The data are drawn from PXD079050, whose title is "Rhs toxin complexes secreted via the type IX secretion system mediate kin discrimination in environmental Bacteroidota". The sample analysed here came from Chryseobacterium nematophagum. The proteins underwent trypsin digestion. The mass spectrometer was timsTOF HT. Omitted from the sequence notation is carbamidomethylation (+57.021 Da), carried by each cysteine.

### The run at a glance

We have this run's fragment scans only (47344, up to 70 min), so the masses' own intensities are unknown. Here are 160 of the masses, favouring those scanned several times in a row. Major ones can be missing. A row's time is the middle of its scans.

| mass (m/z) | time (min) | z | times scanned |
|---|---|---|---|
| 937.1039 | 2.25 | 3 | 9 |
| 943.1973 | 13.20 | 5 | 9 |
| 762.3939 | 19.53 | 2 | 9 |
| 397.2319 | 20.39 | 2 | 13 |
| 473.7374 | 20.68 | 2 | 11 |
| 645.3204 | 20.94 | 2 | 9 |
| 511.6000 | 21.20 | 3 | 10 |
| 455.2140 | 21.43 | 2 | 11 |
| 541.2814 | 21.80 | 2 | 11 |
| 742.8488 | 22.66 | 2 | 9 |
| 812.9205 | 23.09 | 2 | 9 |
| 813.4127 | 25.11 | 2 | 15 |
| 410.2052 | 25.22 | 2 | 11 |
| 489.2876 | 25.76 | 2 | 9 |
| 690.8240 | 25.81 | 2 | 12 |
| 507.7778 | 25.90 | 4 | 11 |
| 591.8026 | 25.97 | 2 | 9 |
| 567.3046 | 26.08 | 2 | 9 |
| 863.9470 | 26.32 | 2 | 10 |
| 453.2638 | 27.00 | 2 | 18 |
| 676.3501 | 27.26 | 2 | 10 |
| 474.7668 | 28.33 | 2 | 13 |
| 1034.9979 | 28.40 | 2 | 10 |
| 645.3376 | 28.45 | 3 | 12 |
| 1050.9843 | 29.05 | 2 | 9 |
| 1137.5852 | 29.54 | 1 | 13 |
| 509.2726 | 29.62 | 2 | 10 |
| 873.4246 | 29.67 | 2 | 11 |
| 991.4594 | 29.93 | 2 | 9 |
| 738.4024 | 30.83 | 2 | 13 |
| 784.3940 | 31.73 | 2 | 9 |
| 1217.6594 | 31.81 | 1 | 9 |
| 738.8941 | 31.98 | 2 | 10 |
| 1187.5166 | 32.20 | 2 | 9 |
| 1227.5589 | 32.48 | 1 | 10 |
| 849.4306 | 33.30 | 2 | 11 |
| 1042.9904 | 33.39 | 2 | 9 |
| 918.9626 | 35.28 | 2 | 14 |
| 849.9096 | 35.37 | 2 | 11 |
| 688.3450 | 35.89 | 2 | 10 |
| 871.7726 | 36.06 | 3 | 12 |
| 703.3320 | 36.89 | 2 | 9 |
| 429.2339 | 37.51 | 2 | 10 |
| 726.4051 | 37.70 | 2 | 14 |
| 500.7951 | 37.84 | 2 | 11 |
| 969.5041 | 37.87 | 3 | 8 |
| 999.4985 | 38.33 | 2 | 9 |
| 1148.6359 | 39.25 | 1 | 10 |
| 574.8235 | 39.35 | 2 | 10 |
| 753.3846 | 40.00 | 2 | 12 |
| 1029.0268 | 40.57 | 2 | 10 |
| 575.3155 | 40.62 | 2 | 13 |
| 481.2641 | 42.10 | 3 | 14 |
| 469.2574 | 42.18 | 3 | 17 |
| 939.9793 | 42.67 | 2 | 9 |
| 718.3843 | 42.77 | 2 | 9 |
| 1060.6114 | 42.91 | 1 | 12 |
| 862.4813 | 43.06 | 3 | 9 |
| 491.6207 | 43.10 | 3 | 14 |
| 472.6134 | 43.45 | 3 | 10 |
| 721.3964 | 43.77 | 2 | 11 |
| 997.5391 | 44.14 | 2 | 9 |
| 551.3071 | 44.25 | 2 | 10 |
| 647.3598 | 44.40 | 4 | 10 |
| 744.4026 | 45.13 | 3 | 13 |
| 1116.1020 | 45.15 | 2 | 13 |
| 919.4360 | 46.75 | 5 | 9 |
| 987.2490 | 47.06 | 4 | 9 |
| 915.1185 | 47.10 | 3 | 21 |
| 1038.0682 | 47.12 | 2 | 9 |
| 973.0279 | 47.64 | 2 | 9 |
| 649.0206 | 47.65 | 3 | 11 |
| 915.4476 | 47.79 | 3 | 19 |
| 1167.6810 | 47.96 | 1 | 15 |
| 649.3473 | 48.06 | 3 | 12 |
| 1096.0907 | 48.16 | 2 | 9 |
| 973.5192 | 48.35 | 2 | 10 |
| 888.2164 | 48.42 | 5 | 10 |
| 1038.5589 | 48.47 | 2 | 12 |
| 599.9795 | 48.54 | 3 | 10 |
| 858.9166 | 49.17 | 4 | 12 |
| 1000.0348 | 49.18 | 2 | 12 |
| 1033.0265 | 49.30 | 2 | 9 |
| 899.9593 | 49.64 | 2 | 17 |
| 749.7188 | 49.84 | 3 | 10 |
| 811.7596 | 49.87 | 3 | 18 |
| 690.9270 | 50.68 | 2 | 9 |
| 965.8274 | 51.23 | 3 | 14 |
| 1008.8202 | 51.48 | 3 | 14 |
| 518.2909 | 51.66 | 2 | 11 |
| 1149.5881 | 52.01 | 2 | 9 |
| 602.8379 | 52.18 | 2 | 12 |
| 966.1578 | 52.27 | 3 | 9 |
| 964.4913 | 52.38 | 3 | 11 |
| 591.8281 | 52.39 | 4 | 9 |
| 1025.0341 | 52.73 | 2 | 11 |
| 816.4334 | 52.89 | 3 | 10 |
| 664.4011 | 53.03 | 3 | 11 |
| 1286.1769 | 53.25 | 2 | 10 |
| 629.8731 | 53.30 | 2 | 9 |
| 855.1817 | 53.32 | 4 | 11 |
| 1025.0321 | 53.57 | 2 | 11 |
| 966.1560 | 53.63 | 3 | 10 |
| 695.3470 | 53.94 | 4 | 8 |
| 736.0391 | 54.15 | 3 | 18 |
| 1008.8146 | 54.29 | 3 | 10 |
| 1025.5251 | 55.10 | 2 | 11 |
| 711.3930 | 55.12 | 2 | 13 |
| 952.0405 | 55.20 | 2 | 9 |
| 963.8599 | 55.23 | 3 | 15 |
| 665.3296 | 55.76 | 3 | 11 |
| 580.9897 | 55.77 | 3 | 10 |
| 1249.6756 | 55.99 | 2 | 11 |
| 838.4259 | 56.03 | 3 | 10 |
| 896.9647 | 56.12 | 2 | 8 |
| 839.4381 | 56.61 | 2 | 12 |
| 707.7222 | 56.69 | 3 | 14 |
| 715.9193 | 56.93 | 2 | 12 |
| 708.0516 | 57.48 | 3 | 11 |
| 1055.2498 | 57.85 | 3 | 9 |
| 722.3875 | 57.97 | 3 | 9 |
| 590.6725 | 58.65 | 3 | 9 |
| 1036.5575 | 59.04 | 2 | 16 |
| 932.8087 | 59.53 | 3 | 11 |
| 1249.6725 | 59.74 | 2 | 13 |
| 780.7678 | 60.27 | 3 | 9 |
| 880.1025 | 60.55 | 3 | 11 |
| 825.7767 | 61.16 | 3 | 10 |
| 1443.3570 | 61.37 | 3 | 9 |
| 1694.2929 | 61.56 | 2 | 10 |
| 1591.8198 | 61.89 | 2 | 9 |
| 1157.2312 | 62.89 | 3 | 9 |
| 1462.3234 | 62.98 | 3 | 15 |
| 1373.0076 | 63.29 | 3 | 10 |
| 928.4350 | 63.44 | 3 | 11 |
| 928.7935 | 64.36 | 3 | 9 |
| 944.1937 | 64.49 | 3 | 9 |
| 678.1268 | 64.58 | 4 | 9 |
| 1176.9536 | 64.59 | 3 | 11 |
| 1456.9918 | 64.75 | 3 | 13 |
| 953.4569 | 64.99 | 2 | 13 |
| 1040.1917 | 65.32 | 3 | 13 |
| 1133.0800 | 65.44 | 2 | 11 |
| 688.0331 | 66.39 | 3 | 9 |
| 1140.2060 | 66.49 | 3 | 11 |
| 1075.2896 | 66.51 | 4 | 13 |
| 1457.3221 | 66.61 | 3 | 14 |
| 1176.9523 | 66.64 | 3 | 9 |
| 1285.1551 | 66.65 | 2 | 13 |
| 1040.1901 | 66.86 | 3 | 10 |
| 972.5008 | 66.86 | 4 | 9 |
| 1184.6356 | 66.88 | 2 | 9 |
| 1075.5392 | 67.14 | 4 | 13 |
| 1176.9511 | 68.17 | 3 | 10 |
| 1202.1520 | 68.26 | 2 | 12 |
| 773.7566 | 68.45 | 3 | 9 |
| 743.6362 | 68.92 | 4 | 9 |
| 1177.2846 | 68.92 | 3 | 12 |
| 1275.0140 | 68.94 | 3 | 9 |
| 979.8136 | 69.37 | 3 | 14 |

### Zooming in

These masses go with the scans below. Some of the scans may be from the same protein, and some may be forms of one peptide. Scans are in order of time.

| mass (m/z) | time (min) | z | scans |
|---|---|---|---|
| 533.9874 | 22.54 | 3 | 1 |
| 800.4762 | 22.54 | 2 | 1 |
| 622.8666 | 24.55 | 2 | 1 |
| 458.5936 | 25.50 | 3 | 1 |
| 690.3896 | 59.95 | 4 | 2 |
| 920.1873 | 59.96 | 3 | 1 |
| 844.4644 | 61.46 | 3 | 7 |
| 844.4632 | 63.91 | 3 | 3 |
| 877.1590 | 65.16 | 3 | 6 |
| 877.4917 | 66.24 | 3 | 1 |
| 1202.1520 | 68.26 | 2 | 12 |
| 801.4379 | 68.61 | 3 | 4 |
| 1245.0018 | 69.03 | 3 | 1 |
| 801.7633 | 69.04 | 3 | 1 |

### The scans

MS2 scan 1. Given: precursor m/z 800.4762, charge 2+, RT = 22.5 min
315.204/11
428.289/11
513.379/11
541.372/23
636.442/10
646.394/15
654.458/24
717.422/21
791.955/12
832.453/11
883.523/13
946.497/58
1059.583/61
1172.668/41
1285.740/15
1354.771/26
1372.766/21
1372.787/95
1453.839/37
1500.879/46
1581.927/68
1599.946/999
Assignment: VKSIIINDASGKQVK (secure, 99%)
Source protein: T9SS C-terminal target domain-containing protein (D1632_13480, A0A3M7L7M7)
Ions assigned: 315.204: b3+; 428.289: b4+; 513.379: a5+; 541.372: b5+; 636.442: b6-H2O+; 646.394: y6+; 654.458: b6+; 717.422: y7+; 791.955: p-NH3++; 832.453: y8+; 883.523: b8+; 946.497: y9+; 1059.583: y10+; 1172.668: y11+; 1285.740: y12+; 1354.771: b13+; 1372.787: y13+; 1453.839: b14+; 1500.879: y14+; 1599.946: p+

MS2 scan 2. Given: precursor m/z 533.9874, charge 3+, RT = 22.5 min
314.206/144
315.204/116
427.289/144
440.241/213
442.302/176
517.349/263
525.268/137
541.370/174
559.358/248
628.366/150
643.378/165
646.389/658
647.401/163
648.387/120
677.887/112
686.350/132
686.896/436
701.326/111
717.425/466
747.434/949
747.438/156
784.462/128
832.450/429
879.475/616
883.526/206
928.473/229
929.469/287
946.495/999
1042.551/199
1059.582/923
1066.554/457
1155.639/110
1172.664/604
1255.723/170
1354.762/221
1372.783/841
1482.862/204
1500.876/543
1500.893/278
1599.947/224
Same neutral mass as scan 1, in a different charge state and at about the same time. The peaks in common include scan 1's y6+, y7+, y8+, y9+, y10+, y11+, y13+ and y14+.
Assignment: VKSIIINDASGKQVK (secure, 99%)
Source protein: T9SS C-terminal target domain-containing protein (D1632_13480, A0A3M7L7M7)
Ions assigned: 314.206: int. SII; 315.204: b3+; 427.289: int. SIII; 442.302: int. KSII; 541.370: b5+; 559.358: y5+; 643.378: y12++; 646.389: y6+; 677.887: b13++; 686.896: y13++; 717.425: y7+; 832.450: y8+; 883.526: b8+; 929.469: y9-NH3+; 946.495: y9+; 1042.551: y10-NH3+; 1059.582: y10+; 1155.639: y11-NH3+; 1172.664: y11+; 1354.762: b13+; 1372.783: y13+; 1482.862: y14-H2O+; 1500.876: y14+; 1599.947: p+

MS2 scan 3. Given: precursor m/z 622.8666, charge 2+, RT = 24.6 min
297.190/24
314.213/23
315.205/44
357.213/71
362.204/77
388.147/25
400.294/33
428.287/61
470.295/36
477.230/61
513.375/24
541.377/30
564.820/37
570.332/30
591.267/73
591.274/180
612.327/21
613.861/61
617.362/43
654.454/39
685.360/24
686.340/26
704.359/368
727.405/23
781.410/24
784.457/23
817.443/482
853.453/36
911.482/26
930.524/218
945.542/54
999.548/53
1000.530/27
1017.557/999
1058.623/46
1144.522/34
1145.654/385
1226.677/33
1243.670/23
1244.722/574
Compared with scan 1, this peptide measures about 355.22 Da lighter. The peaks in common include that scan's b3+, b4+, b5+ and b6+. Shifted by that mass: scan 1's y7+ to 362.204 (y4+ here), y8+ to 477.230 (y5+ here), y9+ to 591.274 (y6+ here), y10+ to 704.359 (y7+ here), y11+ to 817.443 (y8+ here).
Assignment: VKSIIINDASGK (secure, 99%)
Source protein: T9SS C-terminal target domain-containing protein (D1632_13480, A0A3M7L7M7)
Ions assigned: 297.190: b3-H2O+; 315.205: b3+; 362.204: y4+; 388.147: int. NDAS; 400.294: a4+; 428.287: b4+; 477.230: y5+; 513.375: a5+; 541.377: b5+; 564.820: y11-NH3++; 591.274: y6+; 613.861: p-H2O++; 654.454: b6+; 686.340: y7-H2O+; 704.359: y7+; 817.443: y8+; 930.524: y9+; 999.548: y10-H2O+; 1000.530: y10-NH3+; 1017.557: y10+; 1145.654: y11+; 1244.722: p+

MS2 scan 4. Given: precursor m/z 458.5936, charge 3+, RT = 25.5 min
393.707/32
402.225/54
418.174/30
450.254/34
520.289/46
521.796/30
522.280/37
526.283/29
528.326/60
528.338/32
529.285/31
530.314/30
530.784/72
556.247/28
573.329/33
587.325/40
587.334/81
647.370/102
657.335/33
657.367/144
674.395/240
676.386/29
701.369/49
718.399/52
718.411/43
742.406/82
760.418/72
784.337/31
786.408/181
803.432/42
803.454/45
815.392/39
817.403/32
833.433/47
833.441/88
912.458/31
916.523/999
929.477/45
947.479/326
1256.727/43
Assignment: SIIINDASGKQ(+0.98)VK (probable, 90%)
Source protein: T9SS C-terminal target domain-containing protein (D1632_13480, A0A3M7L7M7)
Ions assigned: 530.784: y10++; 587.325: y11++; 647.370: y6+; 718.411: y7+; 833.433: y8+; 947.479: y9+

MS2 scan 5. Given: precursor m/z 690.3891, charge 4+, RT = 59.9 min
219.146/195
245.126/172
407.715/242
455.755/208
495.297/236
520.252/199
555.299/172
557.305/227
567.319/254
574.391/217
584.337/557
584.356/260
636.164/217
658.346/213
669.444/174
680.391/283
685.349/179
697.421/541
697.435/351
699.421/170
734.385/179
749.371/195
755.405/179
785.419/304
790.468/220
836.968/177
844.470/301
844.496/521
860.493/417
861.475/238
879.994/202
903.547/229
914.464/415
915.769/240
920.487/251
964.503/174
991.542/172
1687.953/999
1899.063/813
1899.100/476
Assignment: KEVINLYPNPFVN(+0.98)VINITDISKVK (uncertain, 40%); or KEVINLYPNPFVNVIN(+0.98)ITDISKVK (uncertain, 40%)
Source protein: T9SS C-terminal target domain-containing protein (D1632_13480, A0A3M7L7M7)
Ions assigned for the leading candidate: 245.126: int. PF; 567.319: b5-NH3+; 574.391: y5+; 584.337: b5+; 658.346: b11++; 680.391: b6-NH3+; 697.421: b6+; 790.468: y7+; 844.496: y15++; 860.493: b7+; 903.547: y8+; 1687.953: y15+; 1899.063: y17+

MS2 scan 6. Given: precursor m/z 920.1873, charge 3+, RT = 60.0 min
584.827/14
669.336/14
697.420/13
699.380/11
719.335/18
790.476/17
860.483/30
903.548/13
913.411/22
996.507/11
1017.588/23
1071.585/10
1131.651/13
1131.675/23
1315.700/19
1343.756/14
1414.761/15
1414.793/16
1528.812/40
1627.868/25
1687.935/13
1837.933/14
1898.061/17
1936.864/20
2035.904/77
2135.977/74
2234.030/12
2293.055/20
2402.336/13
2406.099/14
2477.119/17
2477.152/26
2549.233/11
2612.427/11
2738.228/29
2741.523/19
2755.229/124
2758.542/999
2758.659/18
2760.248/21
Assignment: KEVINLYPNPFVNVINITDISKVK as its M+1 isotope (uncertain, 40%); or KEVINLYPNPFVNVIN(+0.98)ITDISKVK (outside chance, 30%)
Source protein: T9SS C-terminal target domain-containing protein (D1632_13480, A0A3M7L7M7), if the peptide is right
Ions assigned for the leading candidate: 584.827: b10++; 697.420: b6+; 699.380: b12-NH3++; 790.476: y7+; 860.483: b7+; 903.548: y8+; 1017.588: y9+; 1071.585: b9+; 1315.700: b11+; 1414.761: b12+; 1528.812: b13+; 1627.868: b14+; 1898.061: y17+; 2612.427: y23-NH3+

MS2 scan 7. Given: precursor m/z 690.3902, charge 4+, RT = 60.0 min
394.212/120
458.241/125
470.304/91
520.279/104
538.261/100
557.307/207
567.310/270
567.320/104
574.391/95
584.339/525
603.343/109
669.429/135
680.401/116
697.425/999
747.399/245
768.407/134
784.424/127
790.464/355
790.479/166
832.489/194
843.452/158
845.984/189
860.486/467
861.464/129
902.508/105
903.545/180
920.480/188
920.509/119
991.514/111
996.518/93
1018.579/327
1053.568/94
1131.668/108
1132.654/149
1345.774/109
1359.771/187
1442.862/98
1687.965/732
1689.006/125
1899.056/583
Assignment: KEVINLYPNPFVNVIN(+0.98)ITDISKVK (probable, 90%)
Source protein: T9SS C-terminal target domain-containing protein (D1632_13480, A0A3M7L7M7)
Ions assigned: 458.241: int. NPFV; 470.304: b4+; 557.307: int. PFVNV; 567.310: b5-NH3+; 574.391: y5+; 584.339: b5+; 669.429: a6+; 680.401: b6-NH3+; 697.425: b6+; 790.464: y7+; 832.489: a7+; 843.452: b7-NH3+; 860.486: b7+; 903.545: y8+; 1018.579: y9+; 1053.568: b9-H2O+; 1131.668: y10+; 1687.965: y15+; 1899.056: y17+

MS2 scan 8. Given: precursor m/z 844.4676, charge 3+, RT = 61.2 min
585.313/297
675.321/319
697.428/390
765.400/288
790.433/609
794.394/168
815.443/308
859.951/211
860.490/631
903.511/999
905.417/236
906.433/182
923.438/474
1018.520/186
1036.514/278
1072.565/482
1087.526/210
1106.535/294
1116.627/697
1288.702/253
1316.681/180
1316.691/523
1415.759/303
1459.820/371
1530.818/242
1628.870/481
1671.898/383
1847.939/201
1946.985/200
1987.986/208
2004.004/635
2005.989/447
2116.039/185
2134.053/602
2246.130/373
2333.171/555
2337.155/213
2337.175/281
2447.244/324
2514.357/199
Against scan 7, the neutral mass is about 227.15 Da lighter. Shared peaks include scan 7's b6+ and b7+. Shifted by that mass: scan 7's y17+ to 1671.898 (y15+ here).
Assignment: KEVINLYPN(+0.98)PFVNVINITDISK (probable, 90%)
Source protein: T9SS C-terminal target domain-containing protein (D1632_13480, A0A3M7L7M7)
Ions assigned: 585.313: b10++; 697.428: b6+; 765.400: b13++; 790.433: y7+; 860.490: b7+; 903.511: y8+; 1072.565: b9+; 1116.627: y10+; 1288.702: a11+; 1316.691: b11+; 1415.759: b12+; 1459.820: y13+; 1628.870: b14+; 1671.898: y15+

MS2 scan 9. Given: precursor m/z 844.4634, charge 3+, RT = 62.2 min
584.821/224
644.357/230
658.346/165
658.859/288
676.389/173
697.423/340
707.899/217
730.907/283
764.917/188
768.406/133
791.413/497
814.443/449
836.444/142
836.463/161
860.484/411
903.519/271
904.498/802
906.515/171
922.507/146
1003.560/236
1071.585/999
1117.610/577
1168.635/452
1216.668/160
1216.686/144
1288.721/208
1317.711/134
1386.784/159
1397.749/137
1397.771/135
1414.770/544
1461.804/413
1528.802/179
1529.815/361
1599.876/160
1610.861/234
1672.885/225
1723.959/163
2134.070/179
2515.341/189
Compared with scan 7, this peptide measures about 227.16 Da lighter. Recurring here: that scan's b6+ and b7+. Shifted by that mass: scan 7's y8+ to 676.389 (y6+ here), y9+ to 791.413 (y7+ here), y10+ to 904.498 (y8+ here).
Assignment: KEVINLYPNPFVNVIN(+0.98)ITDISK (probable, 90%)
Source protein: T9SS C-terminal target domain-containing protein (D1632_13480, A0A3M7L7M7)
Ions assigned: 584.821: b10++; 658.346: b11++; 676.389: y6+; 697.423: b6+; 707.899: b12++; 730.907: y13++; 764.917: b13++; 791.413: y7+; 814.443: b14++; 836.444: y15++; 860.484: b7+; 904.498: y8+; 1003.560: y9+; 1071.585: b9+; 1117.610: y10+; 1168.635: b10+; 1216.686: y11+; 1386.784: a12+; 1397.749: b12-NH3+; 1414.770: b12+; 1528.802: b13+; 1610.861: b14-NH3+; 1723.959: b15-NH3+

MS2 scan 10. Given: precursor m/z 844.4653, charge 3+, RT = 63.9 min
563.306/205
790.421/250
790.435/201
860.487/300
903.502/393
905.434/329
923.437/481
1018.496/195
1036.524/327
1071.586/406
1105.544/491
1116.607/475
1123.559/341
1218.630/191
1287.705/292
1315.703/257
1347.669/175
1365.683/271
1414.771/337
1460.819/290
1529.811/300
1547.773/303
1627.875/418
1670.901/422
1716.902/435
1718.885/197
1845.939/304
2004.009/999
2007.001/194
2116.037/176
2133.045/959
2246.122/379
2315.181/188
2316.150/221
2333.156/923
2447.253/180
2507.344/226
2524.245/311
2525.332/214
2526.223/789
Same precursor as scan 9, but 2 min later. A modification may sit on another residue here, which would move the fragments between the two sites. Recurring here: scan 9's b7+, b9+ and b12+.
Assignment: KEVINLYPNPFVN(+0.98)VINITDISK (favoured, 65%); or KEVINLYPNPFVNVINITDISK as its M+1 isotope (outside chance, 25%)
Source protein: T9SS C-terminal target domain-containing protein (D1632_13480, A0A3M7L7M7)
Ions assigned for the leading candidate: 563.306: y5+; 790.435: y7+; 860.487: b7+; 903.502: y8+; 1071.586: b9+; 1287.705: a11+; 1315.703: b11+; 1414.771: b12+; 1460.819: y13+; 1529.811: b13+

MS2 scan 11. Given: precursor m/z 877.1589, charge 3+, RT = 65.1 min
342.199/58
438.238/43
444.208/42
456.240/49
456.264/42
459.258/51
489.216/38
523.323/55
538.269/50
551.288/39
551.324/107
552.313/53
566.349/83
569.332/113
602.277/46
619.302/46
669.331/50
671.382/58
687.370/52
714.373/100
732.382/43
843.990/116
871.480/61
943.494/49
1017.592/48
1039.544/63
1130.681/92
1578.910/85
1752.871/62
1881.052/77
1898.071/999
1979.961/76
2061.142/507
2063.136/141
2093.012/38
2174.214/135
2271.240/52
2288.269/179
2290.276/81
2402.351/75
Assignment: EVINLYPNPFVNVINITDISKVK (probable, 85%); or EVINLYPNPFVNLVNITDISKVK (outside chance, 5%)
Source protein: T9SS C-terminal target domain-containing protein (D1632_13480, A0A3M7L7M7)
Ions assigned for the leading candidate: 342.199: b3+; 438.238: b4-H2O+; 444.208: int. NITD; 456.240: b4+; 551.324: b5-H2O+; 552.313: b5-NH3+; 569.332: b5+; 669.331: int. PNPFVN; 714.373: b6-H2O+; 732.382: b6+; 843.990: y15++; 871.480: p-NH3+++; 943.494: b8+; 1017.592: y9+; 1130.681: y10+; 1881.052: y17-NH3+; 1898.071: y17+; 2061.142: y18+; 2174.214: y19+; 2271.240: y20-NH3+; 2288.269: y20+

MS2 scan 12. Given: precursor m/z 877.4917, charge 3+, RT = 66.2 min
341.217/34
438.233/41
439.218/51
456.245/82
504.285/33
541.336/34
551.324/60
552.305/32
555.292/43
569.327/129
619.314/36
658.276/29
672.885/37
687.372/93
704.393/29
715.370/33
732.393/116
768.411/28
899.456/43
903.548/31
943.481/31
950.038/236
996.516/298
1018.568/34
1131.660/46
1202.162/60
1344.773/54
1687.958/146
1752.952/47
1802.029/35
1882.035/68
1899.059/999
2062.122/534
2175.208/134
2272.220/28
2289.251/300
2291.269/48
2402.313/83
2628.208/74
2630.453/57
Relative to scan 11, this peptide measures about 1.00 Da heavier. Shared peaks include scan 11's b4+, b5+, b6+ and b8+. Moved by the same mass: scan 11's y9+ to 1018.568, y10+ to 1131.660, y17+ to 1899.059, y18+ to 2062.122, y19+ to 2175.208.
Assignment: EVINLYPNPFVNVIN(+0.98)ITDISKVK (secure, 98%)
Source protein: T9SS C-terminal target domain-containing protein (D1632_13480, A0A3M7L7M7)
Ions assigned: 341.217: int. INL; 438.233: b4-H2O+; 439.218: b4-NH3+; 456.245: b4+; 541.336: a5+; 551.324: b5-H2O+; 552.305: b5-NH3+; 555.292: int. PNPFV; 569.327: b5+; 672.885: y12++; 704.393: a6+; 715.370: b6-NH3+; 732.393: b6+; 903.548: y8+; 943.481: b8+; 950.038: y17++; 1018.568: y9+; 1131.660: y10+; 1344.773: y12+; 1687.958: y15+; 1802.029: y16+; 1882.035: y17-NH3+; 1899.059: y17+; 2062.122: y18+; 2175.208: y19+; 2272.220: y20-NH3+; 2289.251: y20+; 2402.313: y21+; 2630.453: p+

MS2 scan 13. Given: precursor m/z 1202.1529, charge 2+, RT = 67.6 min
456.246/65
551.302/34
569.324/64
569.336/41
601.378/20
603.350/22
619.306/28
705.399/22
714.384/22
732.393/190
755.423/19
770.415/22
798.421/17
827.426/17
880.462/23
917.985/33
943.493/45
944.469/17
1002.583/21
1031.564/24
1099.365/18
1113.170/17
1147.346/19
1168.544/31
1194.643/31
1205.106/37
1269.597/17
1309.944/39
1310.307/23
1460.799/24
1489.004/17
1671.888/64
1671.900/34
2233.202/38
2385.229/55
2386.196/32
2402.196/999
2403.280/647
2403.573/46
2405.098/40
Compared with scan 8, the neutral mass is about 128.09 Da lighter. Shared peaks include scan 8's y15+. Shifted by that mass: scan 8's b6+ to 569.324 (b5+ here), b7+ to 732.393 (b6+ here).
Assignment: EVINLYPNPFVN(+0.98)VINITDISK (uncertain, 60%)
Source protein: T9SS C-terminal target domain-containing protein (D1632_13480, A0A3M7L7M7), if the peptide is right
Ions assigned: 456.246: b4+; 569.324: b5+; 714.384: b6-H2O+; 732.393: b6+; 917.985: y16++; 943.493: b8+; 1002.583: y9+; 1460.799: y13+; 1671.900: y15+; 2403.280: p+

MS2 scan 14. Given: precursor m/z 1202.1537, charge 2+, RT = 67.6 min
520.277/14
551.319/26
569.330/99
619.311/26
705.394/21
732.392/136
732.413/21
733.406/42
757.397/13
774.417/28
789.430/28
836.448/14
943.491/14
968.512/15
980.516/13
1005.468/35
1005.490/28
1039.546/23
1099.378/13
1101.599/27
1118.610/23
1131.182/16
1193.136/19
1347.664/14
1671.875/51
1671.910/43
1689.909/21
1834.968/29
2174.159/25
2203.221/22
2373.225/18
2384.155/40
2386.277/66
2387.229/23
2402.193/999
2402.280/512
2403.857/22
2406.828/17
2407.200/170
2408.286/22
Assignment: no peptide assigned

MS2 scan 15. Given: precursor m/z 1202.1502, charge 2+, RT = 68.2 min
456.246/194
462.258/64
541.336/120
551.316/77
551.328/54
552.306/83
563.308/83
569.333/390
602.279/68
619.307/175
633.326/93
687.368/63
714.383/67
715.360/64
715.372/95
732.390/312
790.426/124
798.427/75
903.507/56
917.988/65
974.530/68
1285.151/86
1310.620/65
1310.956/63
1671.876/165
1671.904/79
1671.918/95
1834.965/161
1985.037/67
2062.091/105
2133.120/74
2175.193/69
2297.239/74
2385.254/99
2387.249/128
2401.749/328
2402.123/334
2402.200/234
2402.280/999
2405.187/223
Relative to scan 8, this peptide measures about 128.10 Da lighter. The peaks in common include that scan's y7+, y8+ and y15+. Moved by the same mass: that scan's b6+ to 569.333 (b5+ here), b7+ to 732.390 (b6+ here).
Assignment: EVINLYPNPFVN(+0.98)VINITDISK (uncertain, 55%); or EVINLYPN(+0.98)PFVNVINITDISK (outside chance, 30%)
Source protein: T9SS C-terminal target domain-containing protein (D1632_13480, A0A3M7L7M7)
Ions assigned for the leading candidate: 456.246: b4+; 462.258: y4+; 541.336: a5+; 551.316: b5-H2O+; 552.306: b5-NH3+; 563.308: y5+; 569.333: b5+; 714.383: b6-H2O+; 715.372: b6-NH3+; 732.390: b6+; 790.426: y7+; 903.507: y8+; 917.988: y16++; 974.530: y17++; 1671.904: y15+; 1834.965: y16+; 2062.091: y18+; 2175.193: y19+

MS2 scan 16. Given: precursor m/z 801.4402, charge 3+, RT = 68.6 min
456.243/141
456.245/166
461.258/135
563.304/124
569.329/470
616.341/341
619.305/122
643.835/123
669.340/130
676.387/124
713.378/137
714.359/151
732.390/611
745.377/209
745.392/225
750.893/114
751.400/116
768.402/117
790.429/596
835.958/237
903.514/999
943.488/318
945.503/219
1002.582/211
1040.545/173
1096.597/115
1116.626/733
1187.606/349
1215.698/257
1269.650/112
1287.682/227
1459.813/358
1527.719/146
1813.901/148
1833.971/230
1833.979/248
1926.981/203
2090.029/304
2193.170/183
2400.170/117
Against scan 11, the neutral mass is about 227.16 Da lighter. Recurring here: scan 11's b4+, b5+, b6+ and b8+. Shifted by that mass: that scan's y9+ to 790.429 (y7+ here), y10+ to 903.514 (y8+ here), y18+ to 1833.971 (y16+ here).
Assignment: EVINLYPNPFVNVINITDISK (secure, 98%)
Source protein: T9SS C-terminal target domain-containing protein (D1632_13480, A0A3M7L7M7)
Ions assigned: 456.245: b4+; 563.304: y5+; 569.329: b5+; 676.387: y6+; 732.390: b6+; 790.429: y7+; 835.958: y15++; 903.514: y8+; 943.488: b8+; 1002.582: y9+; 1040.545: b9+; 1116.626: y10+; 1187.606: b10+; 1215.698: y11+; 1269.650: b11-NH3+; 1459.813: y13+; 1833.971: y16+

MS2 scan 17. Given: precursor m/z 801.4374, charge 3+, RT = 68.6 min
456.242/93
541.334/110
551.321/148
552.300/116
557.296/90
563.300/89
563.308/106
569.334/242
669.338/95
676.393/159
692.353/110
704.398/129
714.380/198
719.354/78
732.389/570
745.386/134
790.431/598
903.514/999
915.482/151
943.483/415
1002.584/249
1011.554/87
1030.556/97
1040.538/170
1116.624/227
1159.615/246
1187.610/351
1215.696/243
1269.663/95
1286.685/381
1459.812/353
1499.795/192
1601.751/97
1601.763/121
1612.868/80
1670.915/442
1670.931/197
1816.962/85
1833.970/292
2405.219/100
Same precursor as scan 16 and at about the same time. Recurring here: that scan's y6+, y7+, y8+, y9+, y10+, y11+, y13+ and y16+.
Assignment: EVINLYPNPFVNVINITDISK (secure, 99%)
Source protein: T9SS C-terminal target domain-containing protein (D1632_13480, A0A3M7L7M7)
Ions assigned: 456.242: b4+; 541.334: a5+; 551.321: b5-H2O+; 552.300: b5-NH3+; 563.300: y5+; 569.334: b5+; 669.338: int. PNPFVN; 676.393: y6+; 704.398: a6+; 714.380: b6-H2O+; 732.389: b6+; 790.431: y7+; 903.514: y8+; 943.483: b8+; 1002.584: y9+; 1040.538: b9+; 1116.624: y10+; 1159.615: a10+; 1187.610: b10+; 1215.696: y11+; 1269.663: b11-NH3+; 1286.685: b11+; 1459.812: y13+; 1499.795: b13+; 1612.868: b14+; 1670.915: y15+; 1816.962: y16-NH3+; 1833.970: y16+

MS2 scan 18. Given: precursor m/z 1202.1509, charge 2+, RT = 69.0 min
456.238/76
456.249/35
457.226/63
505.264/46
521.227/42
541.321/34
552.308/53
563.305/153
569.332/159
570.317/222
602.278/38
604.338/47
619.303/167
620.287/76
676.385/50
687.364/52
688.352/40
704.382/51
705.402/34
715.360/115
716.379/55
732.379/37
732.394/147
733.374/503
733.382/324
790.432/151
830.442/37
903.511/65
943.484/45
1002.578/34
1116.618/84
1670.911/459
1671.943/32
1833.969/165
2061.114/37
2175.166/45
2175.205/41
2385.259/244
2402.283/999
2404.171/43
Against scan 16, this peptide measures about 0.99 Da heavier. Recurring here: that scan's y5+, y6+, y7+, y8+, y9+, y10+ and y16+. Moved by the same mass: scan 16's b4+ to 457.226, b5+ to 570.317, b6+ to 733.374.
Assignment: EVIN(+0.98)LYPNPFVNVINITDISK (favoured, 65%); or EVINLYPNPFVNVINITDISK as its M+1 isotope (outside chance, 30%)
Source protein: T9SS C-terminal target domain-containing protein (D1632_13480, A0A3M7L7M7)
Ions assigned for the leading candidate: 457.226: b4+; 505.264: int. IN(+0.98)LY; 552.308: b5-H2O+; 563.305: y5+; 570.317: b5+; 676.385: y6+; 715.360: b6-H2O+; 733.374: b6+; 790.432: y7+; 903.511: y8+; 1002.578: y9+; 1116.618: y10+; 1670.911: y15+; 1833.969: y16+; 2175.166: y19+

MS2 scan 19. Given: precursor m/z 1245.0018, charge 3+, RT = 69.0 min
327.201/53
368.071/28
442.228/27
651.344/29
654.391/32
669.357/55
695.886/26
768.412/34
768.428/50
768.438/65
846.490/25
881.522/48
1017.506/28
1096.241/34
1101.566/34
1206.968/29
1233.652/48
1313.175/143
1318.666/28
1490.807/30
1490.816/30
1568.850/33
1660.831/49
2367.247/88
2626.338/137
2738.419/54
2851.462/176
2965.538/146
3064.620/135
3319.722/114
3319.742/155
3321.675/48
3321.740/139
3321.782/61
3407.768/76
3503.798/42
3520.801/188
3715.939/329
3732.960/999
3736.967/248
Assignment: VINSPSAVLNLEELNSGMYLVVLELNDKTTQ(+0.98)TVK (outside chance, 35%); or VINSPSAVLNLEELNSGMYLVVLELN(+0.98)DKTTQTVK (outside chance, 25%); or VINSPSAVLNLEELN(+0.98)SGMYLVVLELNDKTTQTVK (outside chance, 20%)
Source protein: T9SS C-terminal target domain-containing protein (D1632_13480, A0A3M7L7M7), if the peptide is right
Ions assigned for the leading candidate: 327.201: b3+; 651.344: b7-H2O+; 669.357: b7+; 695.886: y12++; 768.428: b8+; 881.522: b9+; 1313.175: y23++; 2367.247: y21+; 2738.419: y24+; 2965.538: y26+; 3064.620: y27+; 3319.742: y30+; 3503.798: y32-NH3+; 3520.801: y32+; 3732.960: p+

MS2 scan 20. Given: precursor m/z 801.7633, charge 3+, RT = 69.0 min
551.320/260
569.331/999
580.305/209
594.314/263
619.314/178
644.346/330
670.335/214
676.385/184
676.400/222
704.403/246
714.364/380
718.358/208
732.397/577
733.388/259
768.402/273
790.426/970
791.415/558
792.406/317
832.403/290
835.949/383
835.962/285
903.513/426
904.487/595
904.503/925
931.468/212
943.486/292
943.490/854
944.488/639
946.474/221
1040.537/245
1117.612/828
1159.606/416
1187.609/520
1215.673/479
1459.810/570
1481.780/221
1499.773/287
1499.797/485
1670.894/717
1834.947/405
Relative to scan 16, this peptide measures about 0.97 Da heavier. Shared peaks include scan 16's b5+, b6+, b8+, b9+, b10+ and y6+. Shifted by that mass: scan 16's y7+ to 791.415, y8+ to 904.503, y10+ to 1117.612, y16+ to 1834.947.
Assignment: EVINLYPNPFVNVIN(+0.98)ITDISK (favoured, 75%)
Source protein: T9SS C-terminal target domain-containing protein (D1632_13480, A0A3M7L7M7), if the peptide is right
Ions assigned: 551.320: b5-H2O+; 569.331: b5+; 676.385: y6+; 704.403: a6+; 732.397: b6+; 791.415: y7+; 904.503: y8+; 943.490: b8+; 944.488: b8+ isotope; 1040.537: b9+; 1117.612: y10+; 1187.609: b10+; 1481.780: b13-H2O+; 1499.797: b13+; 1834.947: y16+

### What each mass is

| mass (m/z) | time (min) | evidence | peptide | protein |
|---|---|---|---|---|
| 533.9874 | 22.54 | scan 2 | VKSIIINDASGKQVK | T9SS C-terminal target domain-containing protein (A0A3M7L7M7) |
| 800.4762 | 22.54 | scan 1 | VKSIIINDASGKQVK | T9SS C-terminal target domain-containing protein (A0A3M7L7M7) |
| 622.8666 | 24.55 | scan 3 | VKSIIINDASGK | T9SS C-terminal target domain-containing protein (A0A3M7L7M7) |
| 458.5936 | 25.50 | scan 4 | SIIINDASGKQ(+0.98)VK | T9SS C-terminal target domain-containing protein (A0A3M7L7M7) |
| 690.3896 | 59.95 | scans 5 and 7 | KEVINLYPNPFVNVIN(+0.98)ITDISKVK | T9SS C-terminal target domain-containing protein (A0A3M7L7M7) |
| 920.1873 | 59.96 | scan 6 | KEVINLYPNPFVNVINITDISKVK as its M+1 isotope (only a guess) | T9SS C-terminal target domain-containing protein (A0A3M7L7M7), if the peptide is right |
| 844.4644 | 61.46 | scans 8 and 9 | KEVINLYPNPFVNVIN(+0.98)ITDISK | T9SS C-terminal target domain-containing protein (A0A3M7L7M7) |
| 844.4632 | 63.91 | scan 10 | KEVINLYPNPFVN(+0.98)VINITDISK (uncertain) | T9SS C-terminal target domain-containing protein (A0A3M7L7M7) |
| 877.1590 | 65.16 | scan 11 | EVINLYPNPFVNVINITDISKVK | T9SS C-terminal target domain-containing protein (A0A3M7L7M7) |
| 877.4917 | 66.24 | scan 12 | EVINLYPNPFVNVIN(+0.98)ITDISKVK | T9SS C-terminal target domain-containing protein (A0A3M7L7M7) |
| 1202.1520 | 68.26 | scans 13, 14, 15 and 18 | EVIN(+0.98)LYPNPFVNVINITDISK (uncertain) | T9SS C-terminal target domain-containing protein (A0A3M7L7M7) |
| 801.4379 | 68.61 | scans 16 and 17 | EVINLYPNPFVNVINITDISK | T9SS C-terminal target domain-containing protein (A0A3M7L7M7) |
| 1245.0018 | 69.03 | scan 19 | VINSPSAVLNLEELNSGMYLVVLELNDKTTQ(+0.98)TVK (only a guess) | T9SS C-terminal target domain-containing protein (A0A3M7L7M7), if the peptide is right |
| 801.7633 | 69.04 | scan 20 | EVINLYPNPFVNVIN(+0.98)ITDISK (uncertain) | T9SS C-terminal target domain-containing protein (A0A3M7L7M7), if the peptide is right |

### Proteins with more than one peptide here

- Scans 1, 2, 3, 4, 5, 7, 8, 9, 10, 11, 12, 15, 16, 17 and 18: 7 peptides of T9SS C-terminal target domain-containing protein (D1632_13480, A0A3M7L7M7). These scans cover residues 839-875 of its 913 residues. Scans 6, 13, 19 and 20 may belong here too.